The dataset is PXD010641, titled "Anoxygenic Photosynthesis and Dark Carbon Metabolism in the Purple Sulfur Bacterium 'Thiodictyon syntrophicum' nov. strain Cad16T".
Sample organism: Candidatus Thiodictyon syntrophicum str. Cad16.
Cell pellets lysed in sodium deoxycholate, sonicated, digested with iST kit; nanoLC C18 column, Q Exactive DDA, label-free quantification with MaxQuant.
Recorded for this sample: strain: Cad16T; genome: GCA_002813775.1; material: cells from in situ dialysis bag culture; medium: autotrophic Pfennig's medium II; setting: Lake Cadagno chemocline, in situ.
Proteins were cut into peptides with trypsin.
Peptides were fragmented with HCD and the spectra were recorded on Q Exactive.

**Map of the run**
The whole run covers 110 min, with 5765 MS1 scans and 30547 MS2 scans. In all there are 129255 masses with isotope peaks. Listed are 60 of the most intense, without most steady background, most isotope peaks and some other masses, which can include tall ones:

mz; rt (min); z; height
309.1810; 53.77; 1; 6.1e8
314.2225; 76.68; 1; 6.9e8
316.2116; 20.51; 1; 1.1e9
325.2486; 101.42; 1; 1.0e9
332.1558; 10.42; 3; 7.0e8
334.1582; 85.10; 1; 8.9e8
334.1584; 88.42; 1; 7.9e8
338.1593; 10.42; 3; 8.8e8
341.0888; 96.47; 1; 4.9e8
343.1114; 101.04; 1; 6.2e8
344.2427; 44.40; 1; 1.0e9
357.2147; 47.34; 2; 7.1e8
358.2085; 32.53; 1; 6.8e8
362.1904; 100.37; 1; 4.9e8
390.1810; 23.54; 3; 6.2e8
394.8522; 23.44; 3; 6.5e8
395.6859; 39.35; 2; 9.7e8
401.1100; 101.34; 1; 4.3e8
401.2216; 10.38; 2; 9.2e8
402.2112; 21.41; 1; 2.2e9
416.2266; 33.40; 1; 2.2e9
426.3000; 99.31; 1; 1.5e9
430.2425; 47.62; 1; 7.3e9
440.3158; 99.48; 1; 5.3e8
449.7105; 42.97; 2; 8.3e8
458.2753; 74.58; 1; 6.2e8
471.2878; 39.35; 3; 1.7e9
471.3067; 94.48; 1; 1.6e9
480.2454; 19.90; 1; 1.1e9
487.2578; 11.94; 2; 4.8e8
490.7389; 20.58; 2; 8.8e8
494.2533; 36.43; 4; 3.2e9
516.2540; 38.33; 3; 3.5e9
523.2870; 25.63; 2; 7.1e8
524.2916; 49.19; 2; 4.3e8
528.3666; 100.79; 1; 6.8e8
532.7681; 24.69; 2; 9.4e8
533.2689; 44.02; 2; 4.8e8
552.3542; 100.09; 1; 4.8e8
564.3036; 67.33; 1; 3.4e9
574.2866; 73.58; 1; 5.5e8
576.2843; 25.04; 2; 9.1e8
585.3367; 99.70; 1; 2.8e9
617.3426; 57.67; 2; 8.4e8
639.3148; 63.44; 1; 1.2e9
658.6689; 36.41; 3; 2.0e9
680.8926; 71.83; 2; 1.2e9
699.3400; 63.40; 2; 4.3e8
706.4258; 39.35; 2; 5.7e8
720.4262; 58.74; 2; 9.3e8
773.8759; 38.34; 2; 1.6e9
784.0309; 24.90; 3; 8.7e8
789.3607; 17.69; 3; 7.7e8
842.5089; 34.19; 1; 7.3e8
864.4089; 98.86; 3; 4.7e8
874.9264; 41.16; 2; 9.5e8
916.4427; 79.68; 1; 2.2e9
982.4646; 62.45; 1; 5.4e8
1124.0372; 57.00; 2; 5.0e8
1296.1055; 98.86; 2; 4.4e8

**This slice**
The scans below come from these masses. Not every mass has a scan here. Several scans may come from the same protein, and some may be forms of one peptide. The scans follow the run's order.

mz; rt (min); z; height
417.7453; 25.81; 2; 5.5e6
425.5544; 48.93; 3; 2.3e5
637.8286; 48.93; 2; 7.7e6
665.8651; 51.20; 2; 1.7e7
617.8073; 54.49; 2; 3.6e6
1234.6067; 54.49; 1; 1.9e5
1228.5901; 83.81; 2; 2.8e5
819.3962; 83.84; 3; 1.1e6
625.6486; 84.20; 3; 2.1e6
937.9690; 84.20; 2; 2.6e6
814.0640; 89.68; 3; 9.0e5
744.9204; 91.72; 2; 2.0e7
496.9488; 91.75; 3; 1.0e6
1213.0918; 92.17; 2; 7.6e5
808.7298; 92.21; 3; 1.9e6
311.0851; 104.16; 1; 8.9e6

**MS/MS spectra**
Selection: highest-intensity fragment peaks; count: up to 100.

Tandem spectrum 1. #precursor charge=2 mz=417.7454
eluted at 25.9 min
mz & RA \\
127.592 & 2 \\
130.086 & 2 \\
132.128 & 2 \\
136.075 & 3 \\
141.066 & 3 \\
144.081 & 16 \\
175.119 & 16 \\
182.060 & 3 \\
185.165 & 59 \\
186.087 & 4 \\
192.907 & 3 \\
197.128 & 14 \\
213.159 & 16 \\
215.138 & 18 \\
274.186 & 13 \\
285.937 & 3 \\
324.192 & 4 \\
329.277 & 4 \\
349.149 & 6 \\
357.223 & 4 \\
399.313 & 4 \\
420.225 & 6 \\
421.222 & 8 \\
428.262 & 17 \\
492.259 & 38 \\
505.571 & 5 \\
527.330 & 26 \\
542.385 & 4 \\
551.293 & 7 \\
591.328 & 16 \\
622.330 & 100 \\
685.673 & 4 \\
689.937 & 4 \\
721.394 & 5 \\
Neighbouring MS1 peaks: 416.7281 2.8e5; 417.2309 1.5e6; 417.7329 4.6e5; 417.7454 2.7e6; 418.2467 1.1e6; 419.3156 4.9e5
Peak identities:
| m/z | ion |
|---|---|
| 136.075 | imm(Y) |
| 175.119 | y1 |
| 185.165 | a2 |
| 186.087 | internal AN |
| 213.159 | b2 |
| 274.186 | y2 |
| 349.149 | internal ANY |
| 420.225 | y3-NH3 |
| 551.293 | y4 |
| 622.330 | y5 |
| 721.394 | y6 |
ID: LVANYVR
Est. probability: 99%

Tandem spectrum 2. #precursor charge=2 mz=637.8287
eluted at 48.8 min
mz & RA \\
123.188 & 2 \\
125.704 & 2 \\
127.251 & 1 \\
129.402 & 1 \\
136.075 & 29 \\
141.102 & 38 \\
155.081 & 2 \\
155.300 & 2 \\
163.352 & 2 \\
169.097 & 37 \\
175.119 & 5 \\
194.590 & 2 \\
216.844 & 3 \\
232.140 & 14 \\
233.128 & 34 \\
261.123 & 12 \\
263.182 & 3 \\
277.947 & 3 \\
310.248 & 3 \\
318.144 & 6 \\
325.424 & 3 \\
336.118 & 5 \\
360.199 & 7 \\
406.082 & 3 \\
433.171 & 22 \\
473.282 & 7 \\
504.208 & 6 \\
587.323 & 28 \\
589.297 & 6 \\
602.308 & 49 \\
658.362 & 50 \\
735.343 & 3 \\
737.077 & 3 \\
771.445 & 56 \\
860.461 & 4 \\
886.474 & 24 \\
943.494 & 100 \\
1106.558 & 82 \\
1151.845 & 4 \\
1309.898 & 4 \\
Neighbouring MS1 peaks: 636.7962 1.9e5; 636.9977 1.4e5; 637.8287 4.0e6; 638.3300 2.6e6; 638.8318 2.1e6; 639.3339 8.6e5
Peak identities:
| m/z | ion |
|---|---|
| 136.075 | imm(Y) |
| 141.102 | a2 |
| 169.097 | b2 |
| 175.119 | y1 |
| 232.140 | y2 |
| 233.128 | internal PY-CO |
| 261.123 | internal PY |
| 318.144 | internal PYG |
| 336.118 | internal YGD |
| 360.199 | y3 |
| 433.171 | internal PYGD |
| 473.282 | y4 |
| 504.208 | b5 |
| 587.323 | y5 |
| 602.308 | y11^2+ |
| 658.362 | y6 |
| 771.445 | y7 |
| 886.474 | y8 |
| 943.494 | y9 |
| 1106.558 | y10 |
ID: APYGDLANLQGR
Est. probability: 99%

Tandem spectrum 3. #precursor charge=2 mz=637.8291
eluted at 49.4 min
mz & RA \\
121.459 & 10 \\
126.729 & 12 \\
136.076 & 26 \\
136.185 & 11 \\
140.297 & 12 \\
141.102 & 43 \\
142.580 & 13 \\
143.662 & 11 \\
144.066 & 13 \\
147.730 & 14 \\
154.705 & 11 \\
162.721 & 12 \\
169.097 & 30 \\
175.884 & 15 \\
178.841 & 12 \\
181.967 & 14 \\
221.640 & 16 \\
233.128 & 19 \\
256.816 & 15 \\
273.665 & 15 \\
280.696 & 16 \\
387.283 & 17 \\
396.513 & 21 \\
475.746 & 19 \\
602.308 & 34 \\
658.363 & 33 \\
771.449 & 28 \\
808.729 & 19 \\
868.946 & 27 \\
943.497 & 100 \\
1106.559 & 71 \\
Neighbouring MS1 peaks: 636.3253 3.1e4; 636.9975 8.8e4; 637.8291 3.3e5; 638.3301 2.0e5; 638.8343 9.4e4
Same precursor as scan 2. Shared peaks include that scan's b2, y6, y7, y9, y10 and y11^2+.
Peak identities:
| m/z | ion |
|---|---|
| 136.076 | imm(Y) |
| 141.102 | a2 |
| 169.097 | b2 |
| 602.308 | y11^2+ |
| 658.363 | y6 |
| 771.449 | y7 |
| 943.497 | y9 |
| 1106.559 | y10 |
ID: APYGDLANLQGR
Est. probability: 90%

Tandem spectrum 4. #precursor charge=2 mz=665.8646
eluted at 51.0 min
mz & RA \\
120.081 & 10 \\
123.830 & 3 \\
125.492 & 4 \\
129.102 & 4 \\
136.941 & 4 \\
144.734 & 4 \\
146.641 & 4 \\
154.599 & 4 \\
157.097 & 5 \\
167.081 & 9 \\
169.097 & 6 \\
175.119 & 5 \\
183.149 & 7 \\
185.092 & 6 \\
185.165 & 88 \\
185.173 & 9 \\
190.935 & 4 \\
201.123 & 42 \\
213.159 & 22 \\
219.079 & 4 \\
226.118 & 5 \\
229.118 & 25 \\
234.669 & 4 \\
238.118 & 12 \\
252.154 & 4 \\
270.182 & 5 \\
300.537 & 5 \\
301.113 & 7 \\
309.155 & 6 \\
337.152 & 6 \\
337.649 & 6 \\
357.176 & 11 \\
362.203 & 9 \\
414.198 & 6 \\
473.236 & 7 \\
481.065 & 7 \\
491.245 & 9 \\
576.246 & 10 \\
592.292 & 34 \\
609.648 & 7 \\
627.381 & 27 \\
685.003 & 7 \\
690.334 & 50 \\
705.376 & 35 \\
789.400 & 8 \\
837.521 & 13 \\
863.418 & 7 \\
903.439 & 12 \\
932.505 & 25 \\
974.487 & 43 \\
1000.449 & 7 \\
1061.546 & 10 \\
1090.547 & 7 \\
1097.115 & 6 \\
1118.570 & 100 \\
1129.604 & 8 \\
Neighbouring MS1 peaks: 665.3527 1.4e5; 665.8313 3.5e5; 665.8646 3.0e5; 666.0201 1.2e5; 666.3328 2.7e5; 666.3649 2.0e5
Peak identities:
| m/z | ion |
|---|---|
| 129.102 | y1-H2O |
| 185.165 | a2 |
| 201.123 | y2-NH3 |
| 213.159 | b2 |
| 270.182 | b3 |
| 301.113 | internal GEN |
| 362.203 | y4 |
| 414.198 | internal IGEN |
| 473.236 | y5-H2O |
| 491.245 | y5 |
| 592.292 | y6 |
| 705.376 | y7 |
| 932.505 | y9 |
| 1061.546 | y10 |
| 1118.570 | y11 |
ID: VIGENLITEGSAK
Est. probability: 99%
Probably co-isolated: DLQANVGNMVNR [z=2] - y1 175.119, b2 229.118, b3 357.176, y6 690.334, y7 789.400, y8 903.439, y9 974.487

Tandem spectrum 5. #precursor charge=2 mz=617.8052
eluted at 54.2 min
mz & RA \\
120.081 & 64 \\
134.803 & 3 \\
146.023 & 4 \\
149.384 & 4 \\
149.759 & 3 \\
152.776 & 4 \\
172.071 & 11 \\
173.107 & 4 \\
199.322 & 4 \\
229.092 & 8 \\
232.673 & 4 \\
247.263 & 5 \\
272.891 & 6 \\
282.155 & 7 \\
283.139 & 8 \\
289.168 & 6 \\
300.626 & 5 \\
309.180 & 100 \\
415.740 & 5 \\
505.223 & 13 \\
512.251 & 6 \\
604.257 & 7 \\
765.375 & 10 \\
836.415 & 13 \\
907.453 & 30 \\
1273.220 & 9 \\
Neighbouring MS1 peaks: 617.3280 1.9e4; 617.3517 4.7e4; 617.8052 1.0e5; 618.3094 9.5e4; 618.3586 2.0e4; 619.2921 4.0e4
Peak identities:
| m/z | ion |
|---|---|
| 120.081 | imm(F) |
| 172.071 | b2 |
| 229.092 | b3 |
| 505.223 | y5 |
| 765.375 | y7 |
| 836.415 | y8 |
| 907.453 | y9 |
ID: GNGVAAFLGEDGK
Est. probability: 99%

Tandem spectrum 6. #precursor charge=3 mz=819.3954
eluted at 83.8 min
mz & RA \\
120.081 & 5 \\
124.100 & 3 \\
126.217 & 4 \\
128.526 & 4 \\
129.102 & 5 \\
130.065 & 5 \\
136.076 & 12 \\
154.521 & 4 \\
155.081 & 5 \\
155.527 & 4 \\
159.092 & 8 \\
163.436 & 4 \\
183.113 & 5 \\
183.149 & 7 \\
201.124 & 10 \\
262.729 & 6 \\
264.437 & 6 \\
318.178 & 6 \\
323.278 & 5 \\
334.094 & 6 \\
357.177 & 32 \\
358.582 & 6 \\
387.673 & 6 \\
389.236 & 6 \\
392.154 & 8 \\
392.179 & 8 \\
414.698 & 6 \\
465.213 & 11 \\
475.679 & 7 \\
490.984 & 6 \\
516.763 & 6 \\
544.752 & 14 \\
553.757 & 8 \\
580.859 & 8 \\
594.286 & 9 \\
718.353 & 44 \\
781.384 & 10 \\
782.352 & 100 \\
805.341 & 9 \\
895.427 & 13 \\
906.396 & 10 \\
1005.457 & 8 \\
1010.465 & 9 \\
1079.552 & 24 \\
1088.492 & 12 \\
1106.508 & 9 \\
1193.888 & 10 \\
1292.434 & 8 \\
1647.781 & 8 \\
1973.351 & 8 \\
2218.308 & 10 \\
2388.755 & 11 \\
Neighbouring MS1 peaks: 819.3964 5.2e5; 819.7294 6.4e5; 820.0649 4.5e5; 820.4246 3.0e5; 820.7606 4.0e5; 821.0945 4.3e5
Peak identities:
| m/z | ion |
|---|---|
| 129.102 | y1-H2O |
| 136.076 | imm(Y) |
| 318.178 | y3 |
| 357.177 | internal AGLD |
| 465.213 | y4 |
| 718.353 | y7-CH4SO |
| 782.352 | y7 |
| 805.341 | b8 |
| 906.396 | b9 |
| 1005.457 | b10 |
| 1010.465 | y9 |
| 1088.492 | b11-H2O |
| 1106.508 | b11 |
ID: AAGM[Oxidation]TDIETVTVAGLDIPGYM[Oxidation]NGK
Est. probability: 90%

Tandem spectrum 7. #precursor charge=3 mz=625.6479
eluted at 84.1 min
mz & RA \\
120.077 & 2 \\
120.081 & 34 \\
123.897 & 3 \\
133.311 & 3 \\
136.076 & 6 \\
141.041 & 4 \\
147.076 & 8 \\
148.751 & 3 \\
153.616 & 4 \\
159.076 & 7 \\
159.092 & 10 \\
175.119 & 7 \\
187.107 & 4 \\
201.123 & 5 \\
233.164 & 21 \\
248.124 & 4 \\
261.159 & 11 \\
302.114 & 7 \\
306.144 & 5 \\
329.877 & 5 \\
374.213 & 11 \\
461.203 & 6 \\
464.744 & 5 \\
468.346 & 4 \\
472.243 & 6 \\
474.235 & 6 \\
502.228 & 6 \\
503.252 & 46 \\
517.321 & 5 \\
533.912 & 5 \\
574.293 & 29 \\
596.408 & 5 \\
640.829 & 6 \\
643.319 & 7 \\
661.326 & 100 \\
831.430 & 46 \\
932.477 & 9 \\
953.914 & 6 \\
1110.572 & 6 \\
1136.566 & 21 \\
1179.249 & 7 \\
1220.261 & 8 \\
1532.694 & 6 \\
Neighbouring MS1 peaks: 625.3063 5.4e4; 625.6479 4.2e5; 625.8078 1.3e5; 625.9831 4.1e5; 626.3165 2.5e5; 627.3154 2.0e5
Peak identities:
| m/z | ion |
|---|---|
| 120.081 | imm(F) |
| 136.076 | imm(Y) |
| 159.076 | internal TG |
| 175.119 | y1 |
| 201.123 | internal TV |
| 233.164 | a2 |
| 261.159 | b2 |
| 306.144 | internal GFT |
| 374.213 | y3 |
| 503.252 | y4 |
| 574.293 | y5 |
| 643.319 | y6-H2O |
| 661.326 | y6 |
| 831.430 | y8 |
| 932.477 | y9 |
| 1136.566 | y11 |
ID: IFDYTVGFTGLSAEQAR
Est. probability: 99%

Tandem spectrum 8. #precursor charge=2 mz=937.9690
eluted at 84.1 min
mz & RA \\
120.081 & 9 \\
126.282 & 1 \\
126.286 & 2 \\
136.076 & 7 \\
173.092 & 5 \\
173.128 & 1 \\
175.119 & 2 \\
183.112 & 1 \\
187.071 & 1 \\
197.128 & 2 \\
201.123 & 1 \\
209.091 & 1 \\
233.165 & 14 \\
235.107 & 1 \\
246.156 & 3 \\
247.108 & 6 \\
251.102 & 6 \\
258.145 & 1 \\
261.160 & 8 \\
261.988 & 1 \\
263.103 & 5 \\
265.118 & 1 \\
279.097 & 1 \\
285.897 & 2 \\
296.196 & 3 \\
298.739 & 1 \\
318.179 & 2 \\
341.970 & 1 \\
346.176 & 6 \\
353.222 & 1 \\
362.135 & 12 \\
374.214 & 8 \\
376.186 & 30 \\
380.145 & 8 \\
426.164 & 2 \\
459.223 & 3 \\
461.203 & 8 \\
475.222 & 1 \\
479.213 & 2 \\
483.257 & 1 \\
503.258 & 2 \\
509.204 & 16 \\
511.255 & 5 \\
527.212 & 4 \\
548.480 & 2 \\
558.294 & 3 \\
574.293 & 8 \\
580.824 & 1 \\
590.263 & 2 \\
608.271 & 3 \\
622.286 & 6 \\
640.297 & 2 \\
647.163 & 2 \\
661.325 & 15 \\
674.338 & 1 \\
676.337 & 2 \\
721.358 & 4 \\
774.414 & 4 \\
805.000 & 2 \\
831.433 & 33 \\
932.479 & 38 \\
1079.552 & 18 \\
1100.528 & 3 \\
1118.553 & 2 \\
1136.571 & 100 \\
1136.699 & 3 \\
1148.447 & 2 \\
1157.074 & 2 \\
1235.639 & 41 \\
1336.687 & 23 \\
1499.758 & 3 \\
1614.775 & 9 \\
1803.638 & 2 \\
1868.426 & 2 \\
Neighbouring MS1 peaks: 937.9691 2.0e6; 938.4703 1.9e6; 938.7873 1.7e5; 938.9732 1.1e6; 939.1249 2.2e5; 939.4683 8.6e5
The same neutral mass as scan 7, at another charge and at about the same time. Shared peaks include that scan's y1, y3, y4, y5, y6, y8, y9 and y11.
Peak identities:
| m/z | ion |
|---|---|
| 120.081 | imm(F) |
| 136.076 | imm(Y) |
| 173.128 | internal TV-CO |
| 175.119 | y1 |
| 183.112 | internal TV-H2O |
| 201.123 | internal TV |
| 233.165 | a2 |
| 235.107 | internal FD-CO |
| 246.156 | y2 |
| 247.108 | internal YT-H2O |
| 251.102 | internal DY-CO |
| 258.145 | internal TVG |
| 261.160 | b2 |
| 263.103 | internal FD |
| 265.118 | internal YT |
| 279.097 | internal DY |
| 362.135 | internal DYT-H2O |
| 374.214 | y3 |
| 376.186 | b3 |
| 380.145 | internal DYT |
| 426.164 | internal FDY |
| 479.213 | internal DYTV |
| 503.258 | y4 |
| 527.212 | internal FDYT |
| 574.293 | y5 |
| 622.286 | b5-H2O |
| 640.297 | b5 |
| 661.325 | y6 |
| 721.358 | b6-H2O |
| 774.414 | y7 |
| 831.433 | y8 |
| 932.479 | y9 |
| 1079.552 | y10 |
| 1118.553 | y11-H2O |
| 1136.571 | y11 |
| 1235.639 | y12 |
| 1336.687 | y13 |
| 1499.758 | y14 |
| 1614.775 | y15 |
ID: IFDYTVGFTGLSAEQAR
Est. probability: 99%

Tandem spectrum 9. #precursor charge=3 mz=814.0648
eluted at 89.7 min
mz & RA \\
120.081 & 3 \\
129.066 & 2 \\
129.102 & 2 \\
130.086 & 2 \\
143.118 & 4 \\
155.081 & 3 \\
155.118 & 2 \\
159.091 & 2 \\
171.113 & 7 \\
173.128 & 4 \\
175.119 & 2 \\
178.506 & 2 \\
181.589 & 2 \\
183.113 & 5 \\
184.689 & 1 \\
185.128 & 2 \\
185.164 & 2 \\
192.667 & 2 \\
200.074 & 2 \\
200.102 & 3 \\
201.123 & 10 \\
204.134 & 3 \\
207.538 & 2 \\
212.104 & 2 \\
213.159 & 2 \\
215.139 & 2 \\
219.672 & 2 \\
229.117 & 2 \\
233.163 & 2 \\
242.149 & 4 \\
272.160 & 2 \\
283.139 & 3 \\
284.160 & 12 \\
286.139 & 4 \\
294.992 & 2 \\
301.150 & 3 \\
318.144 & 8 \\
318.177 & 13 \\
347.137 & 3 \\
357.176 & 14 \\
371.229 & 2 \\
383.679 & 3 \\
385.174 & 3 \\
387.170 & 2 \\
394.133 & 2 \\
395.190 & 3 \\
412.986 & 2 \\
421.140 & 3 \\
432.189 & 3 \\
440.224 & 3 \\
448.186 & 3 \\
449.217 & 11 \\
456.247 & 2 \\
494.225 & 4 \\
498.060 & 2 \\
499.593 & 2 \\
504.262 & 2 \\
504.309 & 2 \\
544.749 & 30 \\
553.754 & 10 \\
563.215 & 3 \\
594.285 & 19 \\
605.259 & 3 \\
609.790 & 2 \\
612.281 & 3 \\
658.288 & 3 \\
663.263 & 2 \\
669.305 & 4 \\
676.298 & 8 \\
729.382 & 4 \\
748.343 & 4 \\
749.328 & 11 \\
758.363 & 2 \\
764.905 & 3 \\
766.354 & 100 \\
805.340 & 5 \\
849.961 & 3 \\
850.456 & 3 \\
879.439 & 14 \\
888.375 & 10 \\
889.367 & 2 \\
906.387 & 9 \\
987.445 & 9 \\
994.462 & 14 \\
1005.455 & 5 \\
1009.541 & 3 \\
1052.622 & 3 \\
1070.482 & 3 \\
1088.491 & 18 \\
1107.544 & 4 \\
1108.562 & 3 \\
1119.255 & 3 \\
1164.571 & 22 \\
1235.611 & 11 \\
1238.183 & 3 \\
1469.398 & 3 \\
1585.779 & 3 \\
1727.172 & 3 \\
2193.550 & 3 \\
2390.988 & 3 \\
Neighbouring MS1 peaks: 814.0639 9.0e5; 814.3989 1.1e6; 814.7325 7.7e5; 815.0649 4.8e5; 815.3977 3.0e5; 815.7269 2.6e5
Compared with scan 6, this peptide measures about 15.99 Da lighter. Recurring here: that scan's b8, b9, b10 and y3. Moved by the same mass: scan 6's y4 to 449.217, y7 to 766.354, y9 to 994.462.
Peak identities:
| m/z | ion |
|---|---|
| 129.066 | internal AG |
| 129.102 | y1-H2O |
| 130.086 | y1-NH3 |
| 143.118 | internal VA-CO |
| 155.081 | internal PG |
| 171.113 | internal VA |
| 173.128 | internal TV-CO |
| 183.113 | internal TV-H2O |
| 200.102 | b3 |
| 201.123 | internal TV |
| 204.134 | y2 |
| 229.117 | internal DI |
| 242.149 | internal AGL |
| 272.160 | internal TVA |
| 283.139 | b4-CH4SO |
| 286.139 | internal GLD |
| 301.150 | y3-NH3 |
| 318.144 | internal PGY |
| 318.177 | y3 |
| 347.137 | b4 |
| 357.176 | internal AGLD |
| 371.229 | internal VTVA |
| 383.679 | y7^2+ |
| 421.140 | internal GM[Oxidation]TD |
| 432.189 | y4-NH3 |
| 440.224 | y8^2+ |
| 448.186 | b5 |
| 449.217 | y4 |
| 563.215 | b6 |
| 609.790 | y12-NH3^2+ |
| 612.281 | y5 |
| 658.288 | b7-H2O |
| 669.305 | y6 |
| 676.298 | b7 |
| 749.328 | y7-NH3 |
| 766.354 | y7 |
| 805.340 | b8 |
| 879.439 | y8 |
| 888.375 | b9-H2O |
| 906.387 | b9 |
| 987.445 | b10-H2O |
| 994.462 | y9 |
| 1005.455 | b10 |
| 1088.491 | b11-H2O |
| 1107.544 | y10 |
| 1164.571 | y11 |
| 1235.611 | y12 |
ID: AAGM[Oxidation]TDIETVTVAGLDIPGYMNGK
Est. probability: 99%

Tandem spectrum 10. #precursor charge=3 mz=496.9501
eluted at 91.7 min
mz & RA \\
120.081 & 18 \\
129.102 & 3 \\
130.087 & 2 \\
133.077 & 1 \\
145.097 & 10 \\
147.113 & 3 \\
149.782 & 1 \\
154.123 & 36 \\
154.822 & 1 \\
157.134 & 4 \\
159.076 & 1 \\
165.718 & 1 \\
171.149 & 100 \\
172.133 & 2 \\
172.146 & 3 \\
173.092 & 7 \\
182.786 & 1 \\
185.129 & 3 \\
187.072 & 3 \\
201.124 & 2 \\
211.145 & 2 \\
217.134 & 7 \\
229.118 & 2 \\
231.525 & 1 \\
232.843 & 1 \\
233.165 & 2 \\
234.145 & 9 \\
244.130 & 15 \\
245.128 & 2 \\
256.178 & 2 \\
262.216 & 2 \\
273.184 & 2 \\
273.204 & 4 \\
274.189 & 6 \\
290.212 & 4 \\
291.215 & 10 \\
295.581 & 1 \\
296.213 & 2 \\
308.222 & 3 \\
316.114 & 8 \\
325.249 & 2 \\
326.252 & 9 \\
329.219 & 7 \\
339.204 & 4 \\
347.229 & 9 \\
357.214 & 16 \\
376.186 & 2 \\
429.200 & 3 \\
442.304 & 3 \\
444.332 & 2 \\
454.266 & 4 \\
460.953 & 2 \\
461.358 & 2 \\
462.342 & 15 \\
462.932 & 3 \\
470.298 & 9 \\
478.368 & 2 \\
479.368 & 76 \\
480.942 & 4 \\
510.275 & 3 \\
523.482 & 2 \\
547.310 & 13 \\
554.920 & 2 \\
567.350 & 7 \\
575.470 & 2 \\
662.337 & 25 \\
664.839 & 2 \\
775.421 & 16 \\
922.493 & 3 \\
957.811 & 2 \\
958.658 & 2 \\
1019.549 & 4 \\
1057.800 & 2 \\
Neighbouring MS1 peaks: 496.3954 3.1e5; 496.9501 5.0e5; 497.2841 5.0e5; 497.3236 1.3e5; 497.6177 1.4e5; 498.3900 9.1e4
Peak identities:
| m/z | ion |
|---|---|
| 120.081 | imm(F) |
| 129.102 | y1-H2O |
| 130.087 | y1-NH3 |
| 145.097 | a2 |
| 147.113 | y1 |
| 173.092 | b2 |
| 234.145 | y2 |
| 244.130 | b3 |
| 316.114 | internal DAE |
| 329.219 | y3-H2O |
| 339.204 | b4-H2O |
| 347.229 | y3 |
| 357.214 | b4 |
| 376.186 | internal FLD |
| 429.200 | internal LDAE |
| 442.304 | a5 |
| 470.298 | b5 |
| 510.275 | y9^2+ |
| 547.310 | y5 |
| 567.350 | b6 |
| 662.337 | y6 |
| 775.421 | y7 |
| 922.493 | y8 |
| 1019.549 | y9 |
ID: TAAILPFLDAELSK
Est. probability: 99%

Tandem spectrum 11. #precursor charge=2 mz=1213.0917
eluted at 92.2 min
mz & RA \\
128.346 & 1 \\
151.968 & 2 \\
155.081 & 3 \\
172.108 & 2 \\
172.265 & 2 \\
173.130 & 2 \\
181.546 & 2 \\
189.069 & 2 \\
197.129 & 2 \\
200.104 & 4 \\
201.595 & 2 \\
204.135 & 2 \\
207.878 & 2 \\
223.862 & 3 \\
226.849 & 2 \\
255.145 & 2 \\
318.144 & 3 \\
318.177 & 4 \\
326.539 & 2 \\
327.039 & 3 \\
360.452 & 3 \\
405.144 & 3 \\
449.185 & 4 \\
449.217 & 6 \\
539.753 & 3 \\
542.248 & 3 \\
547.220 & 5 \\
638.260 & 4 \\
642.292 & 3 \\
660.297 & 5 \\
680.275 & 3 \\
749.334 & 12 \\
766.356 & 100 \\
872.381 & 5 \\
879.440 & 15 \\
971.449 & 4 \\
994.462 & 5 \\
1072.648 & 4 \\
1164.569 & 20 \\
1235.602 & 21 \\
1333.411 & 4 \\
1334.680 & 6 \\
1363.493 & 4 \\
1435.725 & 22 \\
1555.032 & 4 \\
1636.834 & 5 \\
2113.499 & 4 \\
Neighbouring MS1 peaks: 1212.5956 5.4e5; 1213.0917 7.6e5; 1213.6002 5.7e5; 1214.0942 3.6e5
Peak identities:
| m/z | ion |
|---|---|
| 155.081 | internal PG |
| 172.108 | a3 |
| 189.069 | internal GM |
| 200.104 | b3 |
| 204.135 | y2 |
| 318.144 | internal PGY |
| 318.177 | y3 |
| 405.144 | internal GMTD |
| 449.185 | internal PGYM |
| 449.217 | y4 |
| 547.220 | b6 |
| 642.292 | b7-H2O |
| 660.297 | b7 |
| 749.334 | y7-NH3 |
| 766.356 | y7 |
| 872.381 | b9-H2O |
| 879.440 | y8 |
| 971.449 | b10-H2O |
| 994.462 | y9 |
| 1164.569 | y11 |
| 1235.602 | y12 |
| 1334.680 | y13 |
| 1435.725 | y14 |
ID: AAGMTDIETVTVAGLDIPGYMNGK picked at isotope +1
Est. probability: 99%

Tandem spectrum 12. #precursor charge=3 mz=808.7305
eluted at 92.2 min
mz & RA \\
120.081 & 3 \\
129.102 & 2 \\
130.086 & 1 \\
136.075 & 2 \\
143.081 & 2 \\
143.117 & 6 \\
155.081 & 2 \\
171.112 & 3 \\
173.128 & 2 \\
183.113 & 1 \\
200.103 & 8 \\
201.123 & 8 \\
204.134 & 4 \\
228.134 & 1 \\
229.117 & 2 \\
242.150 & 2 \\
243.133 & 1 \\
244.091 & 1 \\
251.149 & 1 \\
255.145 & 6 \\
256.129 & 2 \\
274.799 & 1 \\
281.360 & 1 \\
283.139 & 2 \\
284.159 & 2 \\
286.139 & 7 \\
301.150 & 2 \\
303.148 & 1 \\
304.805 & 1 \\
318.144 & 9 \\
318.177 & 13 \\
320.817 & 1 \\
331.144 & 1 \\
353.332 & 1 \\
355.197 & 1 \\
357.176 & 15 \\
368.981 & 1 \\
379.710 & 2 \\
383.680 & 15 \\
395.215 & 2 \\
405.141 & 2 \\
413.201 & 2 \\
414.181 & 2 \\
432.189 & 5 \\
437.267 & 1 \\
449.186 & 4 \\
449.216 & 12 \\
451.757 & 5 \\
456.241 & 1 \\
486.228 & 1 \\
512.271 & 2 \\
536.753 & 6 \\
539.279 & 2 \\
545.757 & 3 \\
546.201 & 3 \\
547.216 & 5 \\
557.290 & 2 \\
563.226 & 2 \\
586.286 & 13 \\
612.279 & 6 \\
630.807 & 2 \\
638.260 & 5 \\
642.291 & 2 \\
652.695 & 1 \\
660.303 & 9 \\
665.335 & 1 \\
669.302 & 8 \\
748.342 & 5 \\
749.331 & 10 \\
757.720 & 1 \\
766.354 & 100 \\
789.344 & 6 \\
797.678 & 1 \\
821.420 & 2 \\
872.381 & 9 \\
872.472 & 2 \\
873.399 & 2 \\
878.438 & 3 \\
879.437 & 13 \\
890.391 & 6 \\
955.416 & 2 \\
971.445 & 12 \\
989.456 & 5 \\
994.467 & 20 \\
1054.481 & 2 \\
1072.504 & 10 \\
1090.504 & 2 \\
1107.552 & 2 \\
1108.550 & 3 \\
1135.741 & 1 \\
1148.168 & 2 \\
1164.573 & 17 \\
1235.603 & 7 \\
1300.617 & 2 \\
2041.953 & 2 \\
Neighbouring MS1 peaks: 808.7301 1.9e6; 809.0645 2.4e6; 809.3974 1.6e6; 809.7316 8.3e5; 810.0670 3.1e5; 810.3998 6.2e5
Compared with scan 9, this peptide measures about 16.00 Da lighter. Recurring here: scan 9's y6, y7, y7^2+, y8, y9, y10, y11 and y12. Shifted by that mass: that scan's b4 to 331.144, b5 to 432.189, b6 to 547.216, b7 to 660.303, b8 to 789.344.
Peak identities:
| m/z | ion |
|---|---|
| 129.102 | y1-H2O |
| 130.086 | y1-NH3 |
| 136.075 | imm(Y) |
| 143.081 | b2 |
| 143.117 | internal VA-CO |
| 155.081 | internal PG |
| 171.112 | internal VA |
| 173.128 | internal TV-CO |
| 183.113 | internal TV-H2O |
| 200.103 | b3 |
| 201.123 | internal TV |
| 204.134 | y2 |
| 228.134 | internal VAG |
| 229.117 | internal DI |
| 242.150 | internal AGL |
| 243.133 | internal IE |
| 286.139 | internal GLD |
| 301.150 | y3-NH3 |
| 303.148 | a4 |
| 318.144 | internal PGY |
| 318.177 | y3 |
| 331.144 | b4 |
| 357.176 | internal AGLD |
| 383.680 | y7^2+ |
| 405.141 | internal GMTD |
| 414.181 | b5-H2O |
| 432.189 | b5 |
| 449.186 | internal PGYM |
| 449.216 | y4 |
| 547.216 | b6 |
| 563.226 | internal PGYMN |
| 612.279 | y5 |
| 642.291 | b7-H2O |
| 660.303 | b7 |
| 669.302 | y6 |
| 749.331 | y7-NH3 |
| 766.354 | y7 |
| 789.344 | b8 |
| 872.381 | b9-H2O |
| 879.437 | y8 |
| 890.391 | b9 |
| 971.445 | b10-H2O |
| 989.456 | b10 |
| 994.467 | y9 |
| 1072.504 | b11-H2O |
| 1090.504 | b11 |
| 1107.552 | y10 |
| 1108.550 | y10 iso1 |
| 1164.573 | y11 |
| 1235.603 | y12 |
ID: AAGMTDIETVTVAGLDIPGYMNGK
Est. probability: 99%

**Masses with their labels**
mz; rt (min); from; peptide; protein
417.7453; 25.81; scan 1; LVANYVR; Pyridine nucleotide-disulfide oxidoreductase (A0A2K8UCQ2)
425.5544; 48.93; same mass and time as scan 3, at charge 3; APYGDLANLQGR; Pyridine nucleotide-disulfide oxidoreductase (A0A2K8UCQ2)
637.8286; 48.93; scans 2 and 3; APYGDLANLQGR; Pyridine nucleotide-disulfide oxidoreductase (A0A2K8UCQ2)
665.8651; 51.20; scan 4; VIGENLITEGSAK; Pyridine nucleotide-disulfide oxidoreductase (A0A2K8UCQ2)
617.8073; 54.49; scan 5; GNGVAAFLGEDGK; Pyridine nucleotide-disulfide oxidoreductase (A0A2K8UCQ2)
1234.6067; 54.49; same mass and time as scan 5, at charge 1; GNGVAAFLGEDGK; Pyridine nucleotide-disulfide oxidoreductase (A0A2K8UCQ2)
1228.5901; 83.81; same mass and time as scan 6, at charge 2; AAGM[Oxidation]TDIETVTVAGLDIPGYM[Oxidation]NGK; Pyridine nucleotide-disulfide oxidoreductase (A0A2K8UCQ2)
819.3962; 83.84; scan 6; AAGM[Oxidation]TDIETVTVAGLDIPGYM[Oxidation]NGK; Pyridine nucleotide-disulfide oxidoreductase (A0A2K8UCQ2)
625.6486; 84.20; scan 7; IFDYTVGFTGLSAEQAR; Pyridine nucleotide-disulfide oxidoreductase (A0A2K8UCQ2)
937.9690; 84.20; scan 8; IFDYTVGFTGLSAEQAR; Pyridine nucleotide-disulfide oxidoreductase (A0A2K8UCQ2)
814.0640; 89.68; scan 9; AAGM[Oxidation]TDIETVTVAGLDIPGYMNGK; Pyridine nucleotide-disulfide oxidoreductase (A0A2K8UCQ2)
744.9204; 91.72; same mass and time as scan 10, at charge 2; TAAILPFLDAELSK; Pyridine nucleotide-disulfide oxidoreductase (A0A2K8UCQ2)
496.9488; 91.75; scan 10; TAAILPFLDAELSK; Pyridine nucleotide-disulfide oxidoreductase (A0A2K8UCQ2)
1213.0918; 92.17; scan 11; AAGMTDIETVTVAGLDIPGYMNGK picked at isotope +1; Pyridine nucleotide-disulfide oxidoreductase (A0A2K8UCQ2)
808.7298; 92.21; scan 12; AAGMTDIETVTVAGLDIPGYMNGK; Pyridine nucleotide-disulfide oxidoreductase (A0A2K8UCQ2)
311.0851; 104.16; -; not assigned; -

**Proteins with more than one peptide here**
- Scans 1, 2, 3, 4, 5, 6, 7, 8, 9, 10, 11 and 12: 7 peptides of Pyridine nucleotide-disulfide oxidoreductase (THSYN_19115, A0A2K8UCQ2, Candidatus Thiodictyon). These scans cover residues 193-213, 222-234, 310-334 and 346-386 of its 567 residues.